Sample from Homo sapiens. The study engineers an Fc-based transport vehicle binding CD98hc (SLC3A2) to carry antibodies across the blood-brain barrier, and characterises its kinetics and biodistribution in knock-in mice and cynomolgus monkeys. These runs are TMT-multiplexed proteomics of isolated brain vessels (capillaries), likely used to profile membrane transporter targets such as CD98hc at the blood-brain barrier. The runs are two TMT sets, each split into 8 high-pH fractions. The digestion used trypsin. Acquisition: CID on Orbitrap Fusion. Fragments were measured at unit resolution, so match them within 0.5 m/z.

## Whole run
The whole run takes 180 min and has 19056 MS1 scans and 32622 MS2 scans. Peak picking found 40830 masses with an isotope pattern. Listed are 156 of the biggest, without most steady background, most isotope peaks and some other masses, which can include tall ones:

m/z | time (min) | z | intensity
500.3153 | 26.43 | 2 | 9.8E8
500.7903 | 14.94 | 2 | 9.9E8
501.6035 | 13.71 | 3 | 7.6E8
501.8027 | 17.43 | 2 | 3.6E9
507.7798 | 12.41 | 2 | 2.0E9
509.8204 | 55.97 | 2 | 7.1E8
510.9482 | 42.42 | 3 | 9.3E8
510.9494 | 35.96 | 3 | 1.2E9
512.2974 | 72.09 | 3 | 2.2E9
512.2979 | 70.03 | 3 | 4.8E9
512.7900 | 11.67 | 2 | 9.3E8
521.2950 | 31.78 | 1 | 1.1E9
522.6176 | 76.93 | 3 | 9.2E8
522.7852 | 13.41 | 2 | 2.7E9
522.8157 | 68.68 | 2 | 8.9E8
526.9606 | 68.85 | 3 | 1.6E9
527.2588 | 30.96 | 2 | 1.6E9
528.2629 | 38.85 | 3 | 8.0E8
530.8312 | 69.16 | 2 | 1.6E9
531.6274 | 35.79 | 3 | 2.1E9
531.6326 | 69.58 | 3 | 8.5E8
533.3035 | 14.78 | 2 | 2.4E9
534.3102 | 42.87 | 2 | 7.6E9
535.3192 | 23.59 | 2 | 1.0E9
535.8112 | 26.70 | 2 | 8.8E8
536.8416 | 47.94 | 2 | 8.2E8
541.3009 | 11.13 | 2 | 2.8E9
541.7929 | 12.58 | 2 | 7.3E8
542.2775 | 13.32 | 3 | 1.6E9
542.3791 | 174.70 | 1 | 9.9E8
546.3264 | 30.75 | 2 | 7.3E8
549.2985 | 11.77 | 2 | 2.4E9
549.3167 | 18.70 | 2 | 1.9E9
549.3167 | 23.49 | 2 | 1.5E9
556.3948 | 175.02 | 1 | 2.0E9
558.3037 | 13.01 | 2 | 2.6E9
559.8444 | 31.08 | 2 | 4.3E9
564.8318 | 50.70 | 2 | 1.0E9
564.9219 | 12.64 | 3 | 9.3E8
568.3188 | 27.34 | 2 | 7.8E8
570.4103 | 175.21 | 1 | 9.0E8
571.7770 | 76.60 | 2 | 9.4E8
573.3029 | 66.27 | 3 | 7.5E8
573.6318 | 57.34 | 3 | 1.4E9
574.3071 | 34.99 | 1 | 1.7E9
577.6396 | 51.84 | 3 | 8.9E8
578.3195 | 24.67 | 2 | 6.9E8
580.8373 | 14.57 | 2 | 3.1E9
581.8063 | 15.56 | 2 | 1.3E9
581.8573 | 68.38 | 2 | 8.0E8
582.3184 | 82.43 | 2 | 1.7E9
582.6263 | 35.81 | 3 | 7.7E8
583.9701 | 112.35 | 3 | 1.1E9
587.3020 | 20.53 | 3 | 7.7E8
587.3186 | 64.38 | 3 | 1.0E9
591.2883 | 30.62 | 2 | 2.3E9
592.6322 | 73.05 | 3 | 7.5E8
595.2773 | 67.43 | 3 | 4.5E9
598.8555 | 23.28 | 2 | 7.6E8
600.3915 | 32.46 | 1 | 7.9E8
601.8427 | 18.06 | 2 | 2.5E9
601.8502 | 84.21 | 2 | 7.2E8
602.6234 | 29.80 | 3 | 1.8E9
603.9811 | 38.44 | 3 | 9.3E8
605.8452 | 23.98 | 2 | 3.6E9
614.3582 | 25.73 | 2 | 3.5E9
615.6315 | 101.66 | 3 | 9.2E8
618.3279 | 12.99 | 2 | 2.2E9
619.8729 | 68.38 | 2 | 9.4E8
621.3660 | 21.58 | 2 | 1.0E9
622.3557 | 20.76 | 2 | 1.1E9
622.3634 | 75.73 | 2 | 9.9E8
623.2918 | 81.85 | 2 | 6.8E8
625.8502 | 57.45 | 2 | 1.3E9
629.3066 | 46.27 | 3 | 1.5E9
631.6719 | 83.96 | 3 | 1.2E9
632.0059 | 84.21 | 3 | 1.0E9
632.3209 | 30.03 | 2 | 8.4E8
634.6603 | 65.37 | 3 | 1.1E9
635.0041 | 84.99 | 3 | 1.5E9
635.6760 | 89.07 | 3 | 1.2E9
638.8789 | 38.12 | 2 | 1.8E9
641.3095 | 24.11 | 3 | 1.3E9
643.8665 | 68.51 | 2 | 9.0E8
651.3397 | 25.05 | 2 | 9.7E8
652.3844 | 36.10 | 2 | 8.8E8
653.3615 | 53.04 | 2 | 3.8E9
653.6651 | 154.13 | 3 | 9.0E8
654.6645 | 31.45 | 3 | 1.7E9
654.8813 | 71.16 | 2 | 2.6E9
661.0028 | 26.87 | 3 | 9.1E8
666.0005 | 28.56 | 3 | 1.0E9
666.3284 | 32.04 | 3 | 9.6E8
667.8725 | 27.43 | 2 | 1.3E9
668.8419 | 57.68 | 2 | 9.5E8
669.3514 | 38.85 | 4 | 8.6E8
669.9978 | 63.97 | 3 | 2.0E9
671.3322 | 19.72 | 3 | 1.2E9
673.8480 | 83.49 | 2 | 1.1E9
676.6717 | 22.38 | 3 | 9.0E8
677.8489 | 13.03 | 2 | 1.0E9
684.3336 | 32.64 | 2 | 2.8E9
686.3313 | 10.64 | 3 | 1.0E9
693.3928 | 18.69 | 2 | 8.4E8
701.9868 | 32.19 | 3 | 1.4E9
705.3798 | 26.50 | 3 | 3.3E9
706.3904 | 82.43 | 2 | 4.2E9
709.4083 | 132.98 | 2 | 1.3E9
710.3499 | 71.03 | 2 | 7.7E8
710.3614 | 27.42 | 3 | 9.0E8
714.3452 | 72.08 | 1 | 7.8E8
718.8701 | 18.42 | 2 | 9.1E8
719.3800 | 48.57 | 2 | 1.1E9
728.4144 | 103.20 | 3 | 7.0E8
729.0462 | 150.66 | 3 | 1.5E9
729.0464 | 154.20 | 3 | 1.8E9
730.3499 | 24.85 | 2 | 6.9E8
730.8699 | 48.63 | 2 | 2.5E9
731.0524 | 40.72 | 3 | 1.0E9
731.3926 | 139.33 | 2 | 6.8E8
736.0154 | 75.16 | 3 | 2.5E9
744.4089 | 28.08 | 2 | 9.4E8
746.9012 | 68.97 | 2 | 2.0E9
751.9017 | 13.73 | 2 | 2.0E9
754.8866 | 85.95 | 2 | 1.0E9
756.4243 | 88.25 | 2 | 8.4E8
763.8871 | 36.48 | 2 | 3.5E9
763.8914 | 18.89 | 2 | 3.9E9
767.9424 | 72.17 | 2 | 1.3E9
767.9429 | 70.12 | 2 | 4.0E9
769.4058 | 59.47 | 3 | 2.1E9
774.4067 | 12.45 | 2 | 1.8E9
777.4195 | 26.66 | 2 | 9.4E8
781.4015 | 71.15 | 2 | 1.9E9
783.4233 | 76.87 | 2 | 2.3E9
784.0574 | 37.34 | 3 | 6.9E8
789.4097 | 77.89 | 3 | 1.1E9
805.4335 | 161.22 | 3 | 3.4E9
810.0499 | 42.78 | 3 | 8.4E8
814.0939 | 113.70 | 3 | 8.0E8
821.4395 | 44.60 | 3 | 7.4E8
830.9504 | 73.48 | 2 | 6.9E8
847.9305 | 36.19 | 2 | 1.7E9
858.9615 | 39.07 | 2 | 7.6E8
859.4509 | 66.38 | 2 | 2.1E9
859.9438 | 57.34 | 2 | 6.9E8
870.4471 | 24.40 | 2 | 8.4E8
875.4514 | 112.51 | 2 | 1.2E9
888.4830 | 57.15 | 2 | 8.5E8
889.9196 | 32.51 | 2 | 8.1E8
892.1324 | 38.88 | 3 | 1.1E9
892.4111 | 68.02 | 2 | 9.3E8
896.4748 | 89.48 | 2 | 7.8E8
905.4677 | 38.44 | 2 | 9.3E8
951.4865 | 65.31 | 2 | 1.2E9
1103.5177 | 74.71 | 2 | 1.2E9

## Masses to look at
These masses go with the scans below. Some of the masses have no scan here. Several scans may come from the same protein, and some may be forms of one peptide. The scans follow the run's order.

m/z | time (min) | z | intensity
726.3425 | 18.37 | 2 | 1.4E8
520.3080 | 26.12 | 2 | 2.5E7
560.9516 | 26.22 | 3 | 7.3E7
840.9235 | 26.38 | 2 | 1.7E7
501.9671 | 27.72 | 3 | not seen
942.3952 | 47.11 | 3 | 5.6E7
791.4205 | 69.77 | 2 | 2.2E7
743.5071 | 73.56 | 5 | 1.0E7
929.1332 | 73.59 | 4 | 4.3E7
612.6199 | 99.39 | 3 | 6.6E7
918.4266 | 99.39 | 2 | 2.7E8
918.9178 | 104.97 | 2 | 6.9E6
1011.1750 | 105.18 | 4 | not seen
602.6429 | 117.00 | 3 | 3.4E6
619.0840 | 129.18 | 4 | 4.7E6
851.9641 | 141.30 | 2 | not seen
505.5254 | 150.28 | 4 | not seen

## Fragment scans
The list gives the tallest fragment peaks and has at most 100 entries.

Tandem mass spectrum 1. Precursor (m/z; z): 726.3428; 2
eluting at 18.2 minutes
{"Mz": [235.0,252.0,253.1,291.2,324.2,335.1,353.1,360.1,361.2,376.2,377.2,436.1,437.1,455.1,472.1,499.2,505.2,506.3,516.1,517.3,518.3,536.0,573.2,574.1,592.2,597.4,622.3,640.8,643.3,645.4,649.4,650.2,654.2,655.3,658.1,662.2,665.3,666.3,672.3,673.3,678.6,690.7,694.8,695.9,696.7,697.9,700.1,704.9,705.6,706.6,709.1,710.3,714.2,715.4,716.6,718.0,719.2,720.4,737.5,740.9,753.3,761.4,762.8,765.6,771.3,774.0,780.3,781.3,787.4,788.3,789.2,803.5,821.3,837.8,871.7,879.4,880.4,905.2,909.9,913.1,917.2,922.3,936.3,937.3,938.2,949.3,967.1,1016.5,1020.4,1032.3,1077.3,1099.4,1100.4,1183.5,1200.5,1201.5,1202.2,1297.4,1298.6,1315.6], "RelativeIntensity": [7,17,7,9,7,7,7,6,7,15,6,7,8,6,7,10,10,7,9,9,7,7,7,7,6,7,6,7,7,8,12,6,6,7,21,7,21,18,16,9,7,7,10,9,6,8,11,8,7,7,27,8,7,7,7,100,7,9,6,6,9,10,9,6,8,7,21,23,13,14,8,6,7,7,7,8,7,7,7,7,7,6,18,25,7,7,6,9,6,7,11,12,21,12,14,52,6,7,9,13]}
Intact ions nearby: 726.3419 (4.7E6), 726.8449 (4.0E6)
Rank 1: HNTYGVDC[Carbamidomethyl]EK[TMT6plex]
Confidence: 0.99
Source protein: Laminin subunit gamma-1 (LAMC1, P11047)
Annotation:
235.0 → b_2-NH3
252.0 → b_2
335.1 → b_3-H2O
353.1 → b_3
376.2 → y_1
499.2 → b_4-NH3
505.2 → y_2
516.1 → b_4
573.2 → b_5
654.2 → b_6-H2O
655.3 → b_6-NH3
665.3 → y_3
672.3 → b_6
673.3 → b_6 isotope
780.3 → y_4
787.4 → b_7
879.4 → y_5
936.3 → y_6
1099.4 → y_7
1183.5 → y_8-NH3
1200.5 → y_8

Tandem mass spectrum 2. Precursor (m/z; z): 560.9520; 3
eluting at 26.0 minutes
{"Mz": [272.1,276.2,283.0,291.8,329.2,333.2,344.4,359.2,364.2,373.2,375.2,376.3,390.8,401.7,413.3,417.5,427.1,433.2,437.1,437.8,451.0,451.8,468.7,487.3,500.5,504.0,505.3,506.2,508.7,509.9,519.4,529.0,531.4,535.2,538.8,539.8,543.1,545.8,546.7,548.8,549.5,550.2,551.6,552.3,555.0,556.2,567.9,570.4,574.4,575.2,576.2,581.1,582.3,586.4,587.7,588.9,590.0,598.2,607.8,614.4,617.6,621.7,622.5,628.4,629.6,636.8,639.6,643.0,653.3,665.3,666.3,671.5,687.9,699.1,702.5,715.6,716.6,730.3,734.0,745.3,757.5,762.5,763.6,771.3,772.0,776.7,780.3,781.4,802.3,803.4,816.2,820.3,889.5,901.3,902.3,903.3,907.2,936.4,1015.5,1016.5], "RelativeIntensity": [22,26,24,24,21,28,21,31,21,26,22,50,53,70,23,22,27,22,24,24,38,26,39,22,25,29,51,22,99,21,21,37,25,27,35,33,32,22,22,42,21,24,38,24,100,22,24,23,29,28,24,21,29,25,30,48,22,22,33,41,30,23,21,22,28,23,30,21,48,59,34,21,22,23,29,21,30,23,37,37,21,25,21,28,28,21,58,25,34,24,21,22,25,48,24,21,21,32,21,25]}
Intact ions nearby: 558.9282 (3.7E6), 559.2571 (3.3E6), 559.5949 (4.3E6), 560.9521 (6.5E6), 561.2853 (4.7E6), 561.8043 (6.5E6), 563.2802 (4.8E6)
Compared with scan 1, this peptide measures about 229.16 Da heavier. Recurring here: that scan's y_1, y_2, y_3, y_4 and y_6. Shifted by that mass: that scan's b_3 to 582.3, b_4 to 745.3, b_5 to 802.3, b_7 to 1016.5.
Rank 1: [TMT6plex]-HNTYGVDC[Carbamidomethyl]EK[TMT6plex]
Confidence: 0.99
Source protein: Laminin subunit gamma-1 (LAMC1, P11047)
Annotation:
291.8 → b_3++
373.2 → b_4++
376.3 → y_1
390.8 → y_4++
401.7 → b_5++
468.7 → y_6++
487.3 → y_2-H2O
505.3 → y_2
506.2 → y_2 isotope
508.7 → b_7++
550.2 → y_7++
555.0 → p-H2O+++
582.3 → b_3
588.9 → b_8++
653.3 → b_9++
665.3 → y_3
666.3 → y_3 isotope
745.3 → b_4
780.3 → y_4
781.4 → y_4 isotope
802.3 → b_5
936.4 → y_6
1016.5 → b_7

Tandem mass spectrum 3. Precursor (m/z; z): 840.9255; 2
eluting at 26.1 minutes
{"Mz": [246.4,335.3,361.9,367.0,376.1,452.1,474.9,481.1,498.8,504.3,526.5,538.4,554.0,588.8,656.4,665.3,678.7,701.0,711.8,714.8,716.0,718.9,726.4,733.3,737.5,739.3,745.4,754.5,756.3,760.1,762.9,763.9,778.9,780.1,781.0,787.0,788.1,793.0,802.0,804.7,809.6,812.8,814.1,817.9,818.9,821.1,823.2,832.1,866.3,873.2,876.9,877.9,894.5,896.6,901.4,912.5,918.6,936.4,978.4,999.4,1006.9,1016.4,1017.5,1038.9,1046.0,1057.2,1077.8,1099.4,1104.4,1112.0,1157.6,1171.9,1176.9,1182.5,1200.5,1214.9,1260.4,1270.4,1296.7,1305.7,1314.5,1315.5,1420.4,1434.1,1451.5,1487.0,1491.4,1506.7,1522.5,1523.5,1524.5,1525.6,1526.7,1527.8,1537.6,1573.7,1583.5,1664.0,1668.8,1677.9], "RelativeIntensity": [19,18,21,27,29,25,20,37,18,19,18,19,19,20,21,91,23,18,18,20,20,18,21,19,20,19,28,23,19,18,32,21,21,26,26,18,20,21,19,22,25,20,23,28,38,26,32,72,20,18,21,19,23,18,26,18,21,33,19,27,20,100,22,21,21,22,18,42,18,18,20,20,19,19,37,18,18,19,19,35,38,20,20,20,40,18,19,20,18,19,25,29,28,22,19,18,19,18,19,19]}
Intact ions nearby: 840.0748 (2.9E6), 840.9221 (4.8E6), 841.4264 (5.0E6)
The same neutral mass as scan 2, in a different charge state and at about the same time. The peaks in common include that scan's b_7, y_1, y_3 and y_6.
Rank 1: [TMT6plex]-HNTYGVDC[Carbamidomethyl]EK[TMT6plex]
Confidence: 0.99
Source protein: Laminin subunit gamma-1 (LAMC1, P11047)
Annotation:
367.0 → b_1
376.1 → y_1
481.1 → b_2
665.3 → y_3
832.1 → p-H2O++
901.4 → b_6
936.4 → y_6
999.4 → b_7-NH3
1016.4 → b_7
1017.5 → b_7 isotope
1099.4 → y_7
1182.5 → y_8-H2O
1200.5 → y_8
1314.5 → y_9
1315.5 → y_9 isotope

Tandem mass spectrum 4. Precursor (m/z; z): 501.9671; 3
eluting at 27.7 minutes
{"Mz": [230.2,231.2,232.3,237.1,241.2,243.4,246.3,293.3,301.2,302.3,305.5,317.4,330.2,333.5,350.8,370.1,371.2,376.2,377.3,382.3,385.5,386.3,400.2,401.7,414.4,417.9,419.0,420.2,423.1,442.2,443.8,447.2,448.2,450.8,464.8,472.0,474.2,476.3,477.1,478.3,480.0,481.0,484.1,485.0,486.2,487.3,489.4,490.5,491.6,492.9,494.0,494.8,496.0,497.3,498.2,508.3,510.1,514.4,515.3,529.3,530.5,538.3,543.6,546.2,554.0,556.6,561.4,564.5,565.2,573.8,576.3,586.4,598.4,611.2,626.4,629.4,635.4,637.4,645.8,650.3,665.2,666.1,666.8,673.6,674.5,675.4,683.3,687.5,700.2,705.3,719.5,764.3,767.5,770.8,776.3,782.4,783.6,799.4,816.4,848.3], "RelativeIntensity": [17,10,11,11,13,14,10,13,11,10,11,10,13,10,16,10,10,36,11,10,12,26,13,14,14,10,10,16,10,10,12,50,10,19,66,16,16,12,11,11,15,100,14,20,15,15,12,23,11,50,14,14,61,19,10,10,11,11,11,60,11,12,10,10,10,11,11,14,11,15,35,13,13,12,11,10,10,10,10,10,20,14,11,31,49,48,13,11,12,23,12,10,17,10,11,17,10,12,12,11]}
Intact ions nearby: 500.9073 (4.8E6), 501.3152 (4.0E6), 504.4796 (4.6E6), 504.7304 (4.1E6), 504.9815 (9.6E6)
Rank 1: [TMT6plex]-RQVSVEEAK[TMT6plex]
Confidence: 0.99
Source protein: Ras-related protein Ral-A (RALA, P11233)
Annotation:
350.8 → b_4++
376.2 → y_1
377.3 → y_1 isotope
386.3 → b_1
400.2 → b_5++
447.2 → y_2
448.2 → y_2 isotope
464.8 → b_6++
486.2 → a_2
497.3 → b_2-NH3
514.4 → b_2
529.3 → b_7++
576.3 → y_3
705.3 → y_4
799.4 → b_5

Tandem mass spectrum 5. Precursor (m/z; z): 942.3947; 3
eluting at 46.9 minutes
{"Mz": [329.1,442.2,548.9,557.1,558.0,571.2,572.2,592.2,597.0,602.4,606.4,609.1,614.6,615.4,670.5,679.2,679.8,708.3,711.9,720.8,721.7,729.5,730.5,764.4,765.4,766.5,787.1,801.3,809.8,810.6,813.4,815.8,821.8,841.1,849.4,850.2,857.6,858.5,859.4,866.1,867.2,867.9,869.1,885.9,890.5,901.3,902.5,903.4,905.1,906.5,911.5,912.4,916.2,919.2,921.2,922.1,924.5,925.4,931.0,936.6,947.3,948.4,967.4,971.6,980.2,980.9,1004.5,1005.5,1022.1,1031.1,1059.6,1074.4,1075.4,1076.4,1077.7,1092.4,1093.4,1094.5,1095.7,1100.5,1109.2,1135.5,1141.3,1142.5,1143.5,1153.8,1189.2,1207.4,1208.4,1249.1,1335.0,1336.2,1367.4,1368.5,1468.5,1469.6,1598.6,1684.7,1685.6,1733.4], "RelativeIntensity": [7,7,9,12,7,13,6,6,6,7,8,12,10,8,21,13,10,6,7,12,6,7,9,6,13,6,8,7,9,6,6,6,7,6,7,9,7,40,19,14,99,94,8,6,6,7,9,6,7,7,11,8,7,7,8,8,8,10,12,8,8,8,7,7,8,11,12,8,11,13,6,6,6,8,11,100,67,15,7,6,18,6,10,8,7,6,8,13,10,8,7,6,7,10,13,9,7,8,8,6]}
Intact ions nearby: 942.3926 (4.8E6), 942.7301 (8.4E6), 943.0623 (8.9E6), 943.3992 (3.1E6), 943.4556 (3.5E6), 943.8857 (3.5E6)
Rank 1: [TMT6plex]-VLC[Carbamidomethyl]AC[Carbamidomethyl]NGHSETC[Carbamidomethyl]DPETGVC[Carbamidomethyl]NC[Carbamidomethyl]R
Confidence: 0.99
Source protein: Laminin subunit gamma-1 (LAMC1, P11047)
Annotation:
329.1 → b_1
442.2 → b_2
571.2 → b_8++
592.2 → y_4-NH3
602.4 → b_3
609.1 → y_4
679.2 → b_10++
708.3 → y_5
720.8 → b_11-H2O++
765.4 → y_6
766.5 → y_6 isotope
809.8 → b_12++
858.5 → b_13-H2O++
867.2 → b_13++
902.5 → y_15-H2O++
911.5 → y_15++
931.0 → y_16-H2O++
936.6 → p-H2O+++
947.3 → b_6
980.9 → b_15++
1004.5 → b_7
1005.5 → b_7 isotope
1022.1 → b_16-H2O++
1031.1 → b_16++
1059.6 → b_17++
1074.4 → y_9-H2O
1075.4 → y_9-NH3
1092.4 → y_9
1093.4 → y_9 isotope
1109.2 → b_18++
1189.2 → b_19++
1207.4 → y_10
1208.4 → y_10 isotope
1249.1 → y_21++
1367.4 → y_11
1468.5 → y_12
1469.6 → y_12 isotope
1684.7 → y_14
1685.6 → y_14 isotope

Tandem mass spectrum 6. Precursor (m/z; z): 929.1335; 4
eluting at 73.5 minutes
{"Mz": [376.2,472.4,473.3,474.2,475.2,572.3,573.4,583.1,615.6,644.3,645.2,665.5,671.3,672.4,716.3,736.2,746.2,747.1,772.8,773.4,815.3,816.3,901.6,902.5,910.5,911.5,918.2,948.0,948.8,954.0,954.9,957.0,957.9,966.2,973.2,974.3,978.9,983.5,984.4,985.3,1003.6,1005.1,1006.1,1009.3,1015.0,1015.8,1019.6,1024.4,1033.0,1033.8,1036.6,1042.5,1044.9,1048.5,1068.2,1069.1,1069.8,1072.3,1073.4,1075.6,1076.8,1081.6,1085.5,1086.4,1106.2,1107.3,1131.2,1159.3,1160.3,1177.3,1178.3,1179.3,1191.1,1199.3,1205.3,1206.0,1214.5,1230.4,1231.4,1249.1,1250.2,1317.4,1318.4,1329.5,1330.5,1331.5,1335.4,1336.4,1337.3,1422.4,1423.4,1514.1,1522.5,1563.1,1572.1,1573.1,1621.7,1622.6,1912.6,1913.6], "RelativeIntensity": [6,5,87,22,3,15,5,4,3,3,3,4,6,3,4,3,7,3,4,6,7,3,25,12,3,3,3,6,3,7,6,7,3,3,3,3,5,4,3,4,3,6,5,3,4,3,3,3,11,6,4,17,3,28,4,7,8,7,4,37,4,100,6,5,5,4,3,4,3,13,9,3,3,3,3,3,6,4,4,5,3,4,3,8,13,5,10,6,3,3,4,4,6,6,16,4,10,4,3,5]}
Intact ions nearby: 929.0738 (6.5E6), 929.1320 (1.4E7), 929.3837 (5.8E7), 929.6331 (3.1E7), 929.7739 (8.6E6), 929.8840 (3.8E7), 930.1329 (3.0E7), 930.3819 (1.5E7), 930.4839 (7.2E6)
Rank 1: C[Carbamidomethyl]SDGYYGDSTAGTSSDC[Carbamidomethyl]QPC[Carbamidomethyl]PC[Carbamidomethyl]PGGSSC[Carbamidomethyl]AVVPK[TMT6plex]
Confidence: 0.99
Source protein: Laminin subunit gamma-1 (LAMC1, P11047)
Annotation:
376.2 → y_1
473.3 → y_2
474.2 → y_2 isotope
572.3 → y_3
573.4 → y_3 isotope
583.1 → b_5
644.3 → y_11++
671.3 → y_4
672.4 → y_4 isotope
746.2 → b_6
747.1 → b_6 isotope
772.8 → y_13++
901.6 → y_15++
902.5 → y_6
918.2 → b_8
1106.2 → b_10
1107.3 → b_10 isotope
1159.3 → b_11-H2O
1160.3 → b_11-H2O isotope
1177.3 → b_11
1178.3 → b_11 isotope
1317.4 → b_13-H2O
1318.4 → b_13-H2O isotope
1335.4 → b_13
1336.4 → b_13 isotope
1422.4 → b_14
1912.6 → b_18

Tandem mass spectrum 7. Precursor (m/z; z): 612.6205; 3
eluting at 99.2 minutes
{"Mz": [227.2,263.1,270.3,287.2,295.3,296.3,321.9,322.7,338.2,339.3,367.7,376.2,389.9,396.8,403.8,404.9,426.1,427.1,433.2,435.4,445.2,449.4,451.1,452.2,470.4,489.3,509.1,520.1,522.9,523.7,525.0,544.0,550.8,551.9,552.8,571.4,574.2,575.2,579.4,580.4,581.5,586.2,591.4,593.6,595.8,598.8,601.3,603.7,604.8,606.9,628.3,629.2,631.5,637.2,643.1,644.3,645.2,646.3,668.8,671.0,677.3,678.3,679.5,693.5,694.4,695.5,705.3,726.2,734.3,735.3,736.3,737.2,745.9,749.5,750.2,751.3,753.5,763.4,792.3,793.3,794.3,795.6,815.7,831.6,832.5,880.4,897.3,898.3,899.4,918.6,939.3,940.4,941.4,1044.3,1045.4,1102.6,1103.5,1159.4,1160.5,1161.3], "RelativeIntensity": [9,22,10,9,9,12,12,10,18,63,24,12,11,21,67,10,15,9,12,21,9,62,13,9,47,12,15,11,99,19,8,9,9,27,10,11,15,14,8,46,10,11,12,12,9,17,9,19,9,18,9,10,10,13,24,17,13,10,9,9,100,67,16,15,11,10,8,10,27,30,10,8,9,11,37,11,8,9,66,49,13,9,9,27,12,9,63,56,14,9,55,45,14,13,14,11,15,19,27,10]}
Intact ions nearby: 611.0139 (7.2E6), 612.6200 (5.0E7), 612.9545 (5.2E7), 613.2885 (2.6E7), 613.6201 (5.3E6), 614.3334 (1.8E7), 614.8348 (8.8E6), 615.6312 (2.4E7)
Rank 1: [TMT6plex]-SQEC[Carbamidomethyl]YFDPELYR
Confidence: 0.99
Source protein: Laminin subunit gamma-1 (LAMC1, P11047)
Annotation:
338.2 → y_2
339.3 → y_5++
396.8 → y_6++
433.2 → y_3-H2O
445.2 → b_2
470.4 → y_7++
522.9 → b_6++
551.9 → y_8++
574.2 → b_3
580.4 → b_7++
677.3 → y_5
693.5 → b_9++
734.3 → b_4
750.2 → b_10++
792.3 → y_6
831.6 → b_11++
897.3 → b_5
939.3 → y_7
1044.3 → b_6
1159.4 → b_7

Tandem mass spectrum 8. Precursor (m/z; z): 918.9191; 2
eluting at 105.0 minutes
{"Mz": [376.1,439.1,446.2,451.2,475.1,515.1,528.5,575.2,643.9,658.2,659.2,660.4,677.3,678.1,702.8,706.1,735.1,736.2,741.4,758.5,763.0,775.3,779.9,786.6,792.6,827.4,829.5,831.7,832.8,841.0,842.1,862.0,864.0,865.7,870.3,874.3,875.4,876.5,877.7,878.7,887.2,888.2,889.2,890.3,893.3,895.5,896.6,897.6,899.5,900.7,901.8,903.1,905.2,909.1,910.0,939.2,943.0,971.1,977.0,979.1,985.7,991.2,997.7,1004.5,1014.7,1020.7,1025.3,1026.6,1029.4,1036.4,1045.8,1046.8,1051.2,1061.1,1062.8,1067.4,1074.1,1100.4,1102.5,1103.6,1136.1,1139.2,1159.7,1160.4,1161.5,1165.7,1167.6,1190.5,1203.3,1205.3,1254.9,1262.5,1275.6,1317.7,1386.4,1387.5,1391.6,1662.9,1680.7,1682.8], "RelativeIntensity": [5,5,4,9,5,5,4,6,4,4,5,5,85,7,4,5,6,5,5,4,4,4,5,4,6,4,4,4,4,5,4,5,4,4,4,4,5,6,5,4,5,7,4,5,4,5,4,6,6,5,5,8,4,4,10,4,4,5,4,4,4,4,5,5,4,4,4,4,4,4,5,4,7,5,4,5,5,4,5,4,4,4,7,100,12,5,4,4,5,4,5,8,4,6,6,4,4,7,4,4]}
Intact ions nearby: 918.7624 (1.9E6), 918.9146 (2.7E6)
Rank 1: [TMT6plex]-SQ[Deamidated]EC[Carbamidomethyl]YFDPELYR
Confidence: 0.98
Source protein: Laminin subunit gamma-1 (LAMC1, P11047)
Annotation:
446.2 → b_2
451.2 → y_3
575.2 → b_3
677.3 → y_5
775.3 → y_6-NH3
870.3 → a_5
910.0 → p-H2O++
1102.5 → y_8
1103.6 → y_8 isotope
1160.4 → b_7
1161.5 → b_7 isotope
1262.5 → y_9
1386.4 → b_9
1387.5 → b_9 isotope
1391.6 → y_10

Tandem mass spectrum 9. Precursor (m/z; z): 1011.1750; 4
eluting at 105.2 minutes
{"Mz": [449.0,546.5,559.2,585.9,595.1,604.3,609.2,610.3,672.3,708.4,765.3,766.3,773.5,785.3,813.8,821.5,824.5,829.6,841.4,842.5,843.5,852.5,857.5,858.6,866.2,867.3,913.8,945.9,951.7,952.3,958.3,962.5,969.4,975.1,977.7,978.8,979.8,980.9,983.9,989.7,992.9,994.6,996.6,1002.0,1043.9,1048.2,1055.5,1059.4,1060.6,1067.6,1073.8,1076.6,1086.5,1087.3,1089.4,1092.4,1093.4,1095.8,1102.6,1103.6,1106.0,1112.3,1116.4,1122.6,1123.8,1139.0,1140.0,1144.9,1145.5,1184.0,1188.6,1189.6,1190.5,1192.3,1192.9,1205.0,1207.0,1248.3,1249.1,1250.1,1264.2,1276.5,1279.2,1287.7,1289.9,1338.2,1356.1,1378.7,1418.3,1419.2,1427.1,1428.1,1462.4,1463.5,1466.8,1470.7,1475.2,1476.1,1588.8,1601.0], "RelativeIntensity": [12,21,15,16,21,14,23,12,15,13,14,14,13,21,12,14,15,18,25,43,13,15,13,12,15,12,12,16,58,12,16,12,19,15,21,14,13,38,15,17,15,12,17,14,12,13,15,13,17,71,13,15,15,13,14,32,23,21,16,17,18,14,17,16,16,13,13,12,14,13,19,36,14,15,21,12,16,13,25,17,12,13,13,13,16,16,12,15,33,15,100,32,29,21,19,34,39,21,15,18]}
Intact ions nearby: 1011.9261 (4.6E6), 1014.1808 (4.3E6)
Compared with scan 5, this peptide measures about 1216.51 Da heavier. The peaks in common include scan 5's y_4, y_5, y_6, y_9 and y_21++. Moved by the same mass, divided by the ion's charge: that scan's b_10++ to 1287.7 (b_21++ here), b_12++ to 1418.3 (b_23++ here), b_15++ to 1588.8 (b_26++ here).
Rank 1: [TMT6plex]-ETPN[Deamidated]LGPYSPC[Carbamidomethyl]VLC[Carbamidomethyl]AC[Carbamidomethyl]NGHSETC[Carbamidomethyl]DPETGVC[Carbamidomethyl]NC[Carbamidomethyl]R
Confidence: 0.95
Source protein: Laminin subunit gamma-1 (LAMC1, P11047)
Annotation:
604.3 → y_10++
609.2 → y_4
610.3 → y_4 isotope
672.3 → b_4
708.4 → y_5
765.3 → y_6
785.3 → b_5
842.5 → b_6
843.5 → b_6 isotope
866.2 → y_7 or y_22+++
951.7 → y_24+++
980.9 → y_25+++
1067.6 → y_27+++
1092.4 → y_9
1093.4 → y_9 isotope
1102.6 → b_8
1112.3 → y_19++
1189.6 → b_9
1190.5 → b_9 isotope
1192.9 → y_20++
1249.1 → y_21++
1287.7 → b_21++
1338.2 → b_22++
1378.7 → y_23++
1418.3 → b_23++
1427.1 → y_24++
1470.7 → y_25++
1588.8 → b_26++

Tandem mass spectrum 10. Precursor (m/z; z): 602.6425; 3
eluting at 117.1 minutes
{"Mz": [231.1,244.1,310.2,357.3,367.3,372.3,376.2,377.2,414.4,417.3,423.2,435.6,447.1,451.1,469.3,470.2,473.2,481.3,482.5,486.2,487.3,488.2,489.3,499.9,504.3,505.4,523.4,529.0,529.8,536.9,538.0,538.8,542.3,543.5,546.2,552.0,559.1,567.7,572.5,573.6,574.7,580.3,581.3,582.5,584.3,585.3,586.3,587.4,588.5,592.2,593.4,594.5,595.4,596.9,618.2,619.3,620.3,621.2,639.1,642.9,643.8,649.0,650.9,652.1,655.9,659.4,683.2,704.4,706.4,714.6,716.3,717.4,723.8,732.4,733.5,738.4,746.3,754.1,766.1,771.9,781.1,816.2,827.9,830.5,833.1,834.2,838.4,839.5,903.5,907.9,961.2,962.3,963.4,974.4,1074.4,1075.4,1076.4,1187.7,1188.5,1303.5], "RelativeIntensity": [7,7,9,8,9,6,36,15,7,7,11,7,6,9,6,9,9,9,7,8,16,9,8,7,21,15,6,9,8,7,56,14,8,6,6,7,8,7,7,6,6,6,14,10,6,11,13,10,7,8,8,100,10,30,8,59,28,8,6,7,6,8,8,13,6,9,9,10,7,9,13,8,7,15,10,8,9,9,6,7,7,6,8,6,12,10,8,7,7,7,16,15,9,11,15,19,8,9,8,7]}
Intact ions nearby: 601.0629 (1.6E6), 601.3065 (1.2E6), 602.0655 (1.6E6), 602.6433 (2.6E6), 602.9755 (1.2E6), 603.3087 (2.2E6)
Rank 1: M[Oxidation]EAENLEQLIDQK[TMT6plex]
Confidence: 0.99
Source protein: Laminin subunit gamma-1 (LAMC1, P11047)
Annotation:
310.2 → y_3++
376.2 → y_1
417.3 → b_7++
423.2 → y_5++
481.3 → b_8++
487.3 → y_6++ or y_2-NH3
504.3 → y_2
538.0 → b_9++
552.0 → y_7++
585.3 → b_10-H2O++
594.5 → b_10++
596.9 → p-H2O+++
619.3 → y_3
620.3 → y_3 isotope
652.1 → b_11++
704.4 → b_6
716.3 → b_12++
732.4 → y_4
1074.4 → b_9

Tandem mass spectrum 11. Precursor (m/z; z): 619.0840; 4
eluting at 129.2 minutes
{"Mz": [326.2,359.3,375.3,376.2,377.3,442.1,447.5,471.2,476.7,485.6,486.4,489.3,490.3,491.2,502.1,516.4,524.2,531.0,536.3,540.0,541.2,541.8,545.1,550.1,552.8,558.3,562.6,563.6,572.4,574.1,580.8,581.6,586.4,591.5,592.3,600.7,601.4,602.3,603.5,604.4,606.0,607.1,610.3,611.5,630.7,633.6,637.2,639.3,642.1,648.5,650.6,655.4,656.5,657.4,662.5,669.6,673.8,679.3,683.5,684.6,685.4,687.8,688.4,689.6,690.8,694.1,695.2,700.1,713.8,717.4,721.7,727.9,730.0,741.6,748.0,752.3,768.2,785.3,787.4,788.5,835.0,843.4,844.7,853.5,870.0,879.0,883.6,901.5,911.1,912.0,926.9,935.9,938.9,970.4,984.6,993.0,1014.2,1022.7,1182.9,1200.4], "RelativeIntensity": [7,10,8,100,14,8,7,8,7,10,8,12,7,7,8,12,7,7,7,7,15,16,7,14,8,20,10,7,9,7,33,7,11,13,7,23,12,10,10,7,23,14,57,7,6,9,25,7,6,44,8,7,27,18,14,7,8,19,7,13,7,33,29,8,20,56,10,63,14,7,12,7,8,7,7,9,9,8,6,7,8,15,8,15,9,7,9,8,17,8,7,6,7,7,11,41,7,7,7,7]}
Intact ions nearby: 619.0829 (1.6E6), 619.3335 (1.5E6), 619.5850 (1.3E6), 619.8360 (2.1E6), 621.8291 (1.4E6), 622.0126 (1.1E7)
Rank 1: [TMT6plex]-QLSPLDSETLENEANNIK[TMT6plex]
Confidence: 0.99
Source protein: Laminin subunit gamma-1 (LAMC1, P11047)
Annotation:
359.3 → y_1-NH3 or y_4++
376.2 → y_1
377.3 → y_1 isotope
471.2 → b_2
489.3 → y_2
516.4 → y_7++
558.3 → b_3
580.8 → y_8++
586.4 → y_3-NH3
600.7 → b_9++
637.2 → y_9++ or b_4-H2O
648.5 → b_10-H2O++
655.4 → b_4
687.8 → y_10++
717.4 → y_4
752.3 → y_11++
788.5 → y_5
843.4 → b_13++
853.5 → y_13++
870.0 → b_14-H2O++
879.0 → b_14++
883.6 → b_6
993.0 → b_16++

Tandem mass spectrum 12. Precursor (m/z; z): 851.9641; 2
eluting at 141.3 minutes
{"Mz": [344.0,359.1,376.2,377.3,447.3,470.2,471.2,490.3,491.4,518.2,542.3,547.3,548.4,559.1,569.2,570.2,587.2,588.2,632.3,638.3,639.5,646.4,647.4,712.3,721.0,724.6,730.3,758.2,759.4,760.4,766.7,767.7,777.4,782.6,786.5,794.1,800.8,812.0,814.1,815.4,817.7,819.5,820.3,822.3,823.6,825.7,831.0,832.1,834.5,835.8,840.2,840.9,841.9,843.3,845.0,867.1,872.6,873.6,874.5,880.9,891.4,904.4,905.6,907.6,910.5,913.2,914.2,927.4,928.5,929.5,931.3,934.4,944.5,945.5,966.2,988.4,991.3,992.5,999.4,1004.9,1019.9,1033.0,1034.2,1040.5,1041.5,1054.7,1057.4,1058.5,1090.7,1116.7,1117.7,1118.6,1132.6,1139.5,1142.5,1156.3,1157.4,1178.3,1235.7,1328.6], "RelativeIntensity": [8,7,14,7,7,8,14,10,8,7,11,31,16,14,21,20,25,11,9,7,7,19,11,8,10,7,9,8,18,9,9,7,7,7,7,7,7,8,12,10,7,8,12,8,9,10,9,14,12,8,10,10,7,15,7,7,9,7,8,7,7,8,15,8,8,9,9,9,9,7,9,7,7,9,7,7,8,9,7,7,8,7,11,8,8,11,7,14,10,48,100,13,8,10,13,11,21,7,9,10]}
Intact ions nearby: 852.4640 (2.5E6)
Rank 1: EDENVPFLLVGNK[TMT6plex]
Confidence: 0.99
Source protein: Ras-related protein Ral-A (RALA, P11233)
Annotation:
359.1 → y_1-NH3
376.2 → y_1
470.2 → b_4-H2O
490.3 → y_2
547.3 → y_3
569.2 → b_5-H2O
587.2 → b_5
588.2 → b_5 isotope
646.4 → y_4
647.4 → y_4 isotope
759.4 → y_5
760.4 → y_5 isotope
872.6 → y_6
927.4 → b_8-NH3
1040.5 → b_9-NH3
1057.4 → b_9
1116.7 → y_8
1139.5 → b_10-NH3

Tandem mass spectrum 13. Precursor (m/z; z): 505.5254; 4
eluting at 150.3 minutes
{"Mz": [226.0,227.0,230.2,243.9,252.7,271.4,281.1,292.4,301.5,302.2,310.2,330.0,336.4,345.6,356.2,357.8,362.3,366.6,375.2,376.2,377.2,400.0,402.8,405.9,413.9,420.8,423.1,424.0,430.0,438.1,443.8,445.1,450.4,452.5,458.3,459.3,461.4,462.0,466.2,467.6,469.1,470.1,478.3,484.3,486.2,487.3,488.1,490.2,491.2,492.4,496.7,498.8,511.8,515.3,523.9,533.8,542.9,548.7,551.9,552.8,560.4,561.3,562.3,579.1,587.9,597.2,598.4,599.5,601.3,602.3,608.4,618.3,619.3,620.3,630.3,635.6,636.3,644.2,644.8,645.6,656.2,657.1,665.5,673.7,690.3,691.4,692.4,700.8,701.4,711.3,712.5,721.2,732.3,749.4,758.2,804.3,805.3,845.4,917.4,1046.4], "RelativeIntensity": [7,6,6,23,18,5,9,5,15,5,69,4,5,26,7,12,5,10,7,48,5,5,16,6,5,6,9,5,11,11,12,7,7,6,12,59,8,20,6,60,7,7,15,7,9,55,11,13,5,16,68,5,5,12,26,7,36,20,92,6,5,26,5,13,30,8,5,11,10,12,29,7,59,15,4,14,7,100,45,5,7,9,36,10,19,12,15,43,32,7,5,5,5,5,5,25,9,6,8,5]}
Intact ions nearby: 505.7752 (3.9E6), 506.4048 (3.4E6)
Against scan 10, this peptide measures about 213.17 Da heavier. Shared peaks include scan 10's y_1, y_3, y_3++, y_4 and y_7++. Shifted by that mass, divided by the ion's charge: scan 10's b_6 to 917.4, b_7++ to 523.9, b_8++ to 587.9, b_9++ to 644.2, b_10++ to 700.8.
Rank 1: [TMT6plex]-MEAENLEQLIDQK[TMT6plex]
Confidence: 0.99
Source protein: Laminin subunit gamma-1 (LAMC1, P11047)
Annotation:
252.7 → y_2++
310.2 → y_3++
376.2 → y_1
377.2 → y_1 isotope
459.3 → b_6++
487.3 → y_6++
490.2 → b_2
491.2 → b_2 isotope
523.9 → b_7++
551.9 → y_7++
561.3 → b_3
562.3 → b_3 isotope
587.9 → b_8++
599.5 → y_8-H2O++
601.3 → y_3-H2O
602.3 → y_3-NH3
608.4 → y_8++
619.3 → y_3
620.3 → y_3 isotope
644.2 → b_9++
665.5 → y_9++
690.3 → b_4
700.8 → b_10++
732.3 → y_4
804.3 → b_5
805.3 → b_5 isotope
845.4 → y_5
917.4 → b_6
1046.4 → b_7

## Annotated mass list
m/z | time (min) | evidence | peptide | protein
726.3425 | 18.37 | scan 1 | HNTYGVDC[Carbamidomethyl]EK[TMT6plex] | LAMC1
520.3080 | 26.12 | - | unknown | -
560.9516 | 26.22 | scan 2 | [TMT6plex]-HNTYGVDC[Carbamidomethyl]EK[TMT6plex] | LAMC1
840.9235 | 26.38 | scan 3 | [TMT6plex]-HNTYGVDC[Carbamidomethyl]EK[TMT6plex] | LAMC1
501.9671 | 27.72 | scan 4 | [TMT6plex]-RQVSVEEAK[TMT6plex] | RALA
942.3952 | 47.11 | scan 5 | [TMT6plex]-VLC[Carbamidomethyl]AC[Carbamidomethyl]NGHSETC[Carbamidomethyl]DPETGVC[Carbamidomethyl]NC[Carbamidomethyl]R | LAMC1
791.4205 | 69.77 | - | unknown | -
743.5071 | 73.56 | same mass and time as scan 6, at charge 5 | C[Carbamidomethyl]SDGYYGDSTAGTSSDC[Carbamidomethyl]QPC[Carbamidomethyl]PC[Carbamidomethyl]PGGSSC[Carbamidomethyl]AVVPK[TMT6plex] | LAMC1
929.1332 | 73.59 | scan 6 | C[Carbamidomethyl]SDGYYGDSTAGTSSDC[Carbamidomethyl]QPC[Carbamidomethyl]PC[Carbamidomethyl]PGGSSC[Carbamidomethyl]AVVPK[TMT6plex] | LAMC1
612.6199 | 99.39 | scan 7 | [TMT6plex]-SQEC[Carbamidomethyl]YFDPELYR | LAMC1
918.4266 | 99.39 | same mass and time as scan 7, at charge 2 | [TMT6plex]-SQEC[Carbamidomethyl]YFDPELYR | LAMC1
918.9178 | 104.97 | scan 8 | [TMT6plex]-SQ[Deamidated]EC[Carbamidomethyl]YFDPELYR | LAMC1
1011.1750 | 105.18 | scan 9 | [TMT6plex]-ETPN[Deamidated]LGPYSPC[Carbamidomethyl]VLC[Carbamidomethyl]AC[Carbamidomethyl]NGHSETC[Carbamidomethyl]DPETGVC[Carbamidomethyl]NC[Carbamidomethyl]R | LAMC1
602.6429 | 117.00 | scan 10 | M[Oxidation]EAENLEQLIDQK[TMT6plex] | LAMC1
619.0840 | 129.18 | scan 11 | [TMT6plex]-QLSPLDSETLENEANNIK[TMT6plex] | LAMC1
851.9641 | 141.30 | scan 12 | EDENVPFLLVGNK[TMT6plex] | RALA
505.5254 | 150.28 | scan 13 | [TMT6plex]-MEAENLEQLIDQK[TMT6plex] | LAMC1

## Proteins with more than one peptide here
- Scans 1, 2, 3, 5, 6, 7, 8, 9, 10, 11 and 13: 7 peptides of Laminin subunit gamma-1 (LAMC1, P11047). These scans cover residues 309-318, 348-359, 711-743, 754-786 and 1273-1303 of its 1609 residues.
- Scans 4 and 12: 2 peptides of Ras-related protein Ral-A (RALA, P11233). These scans cover residues 116-128 and 135-143 of its 206 residues.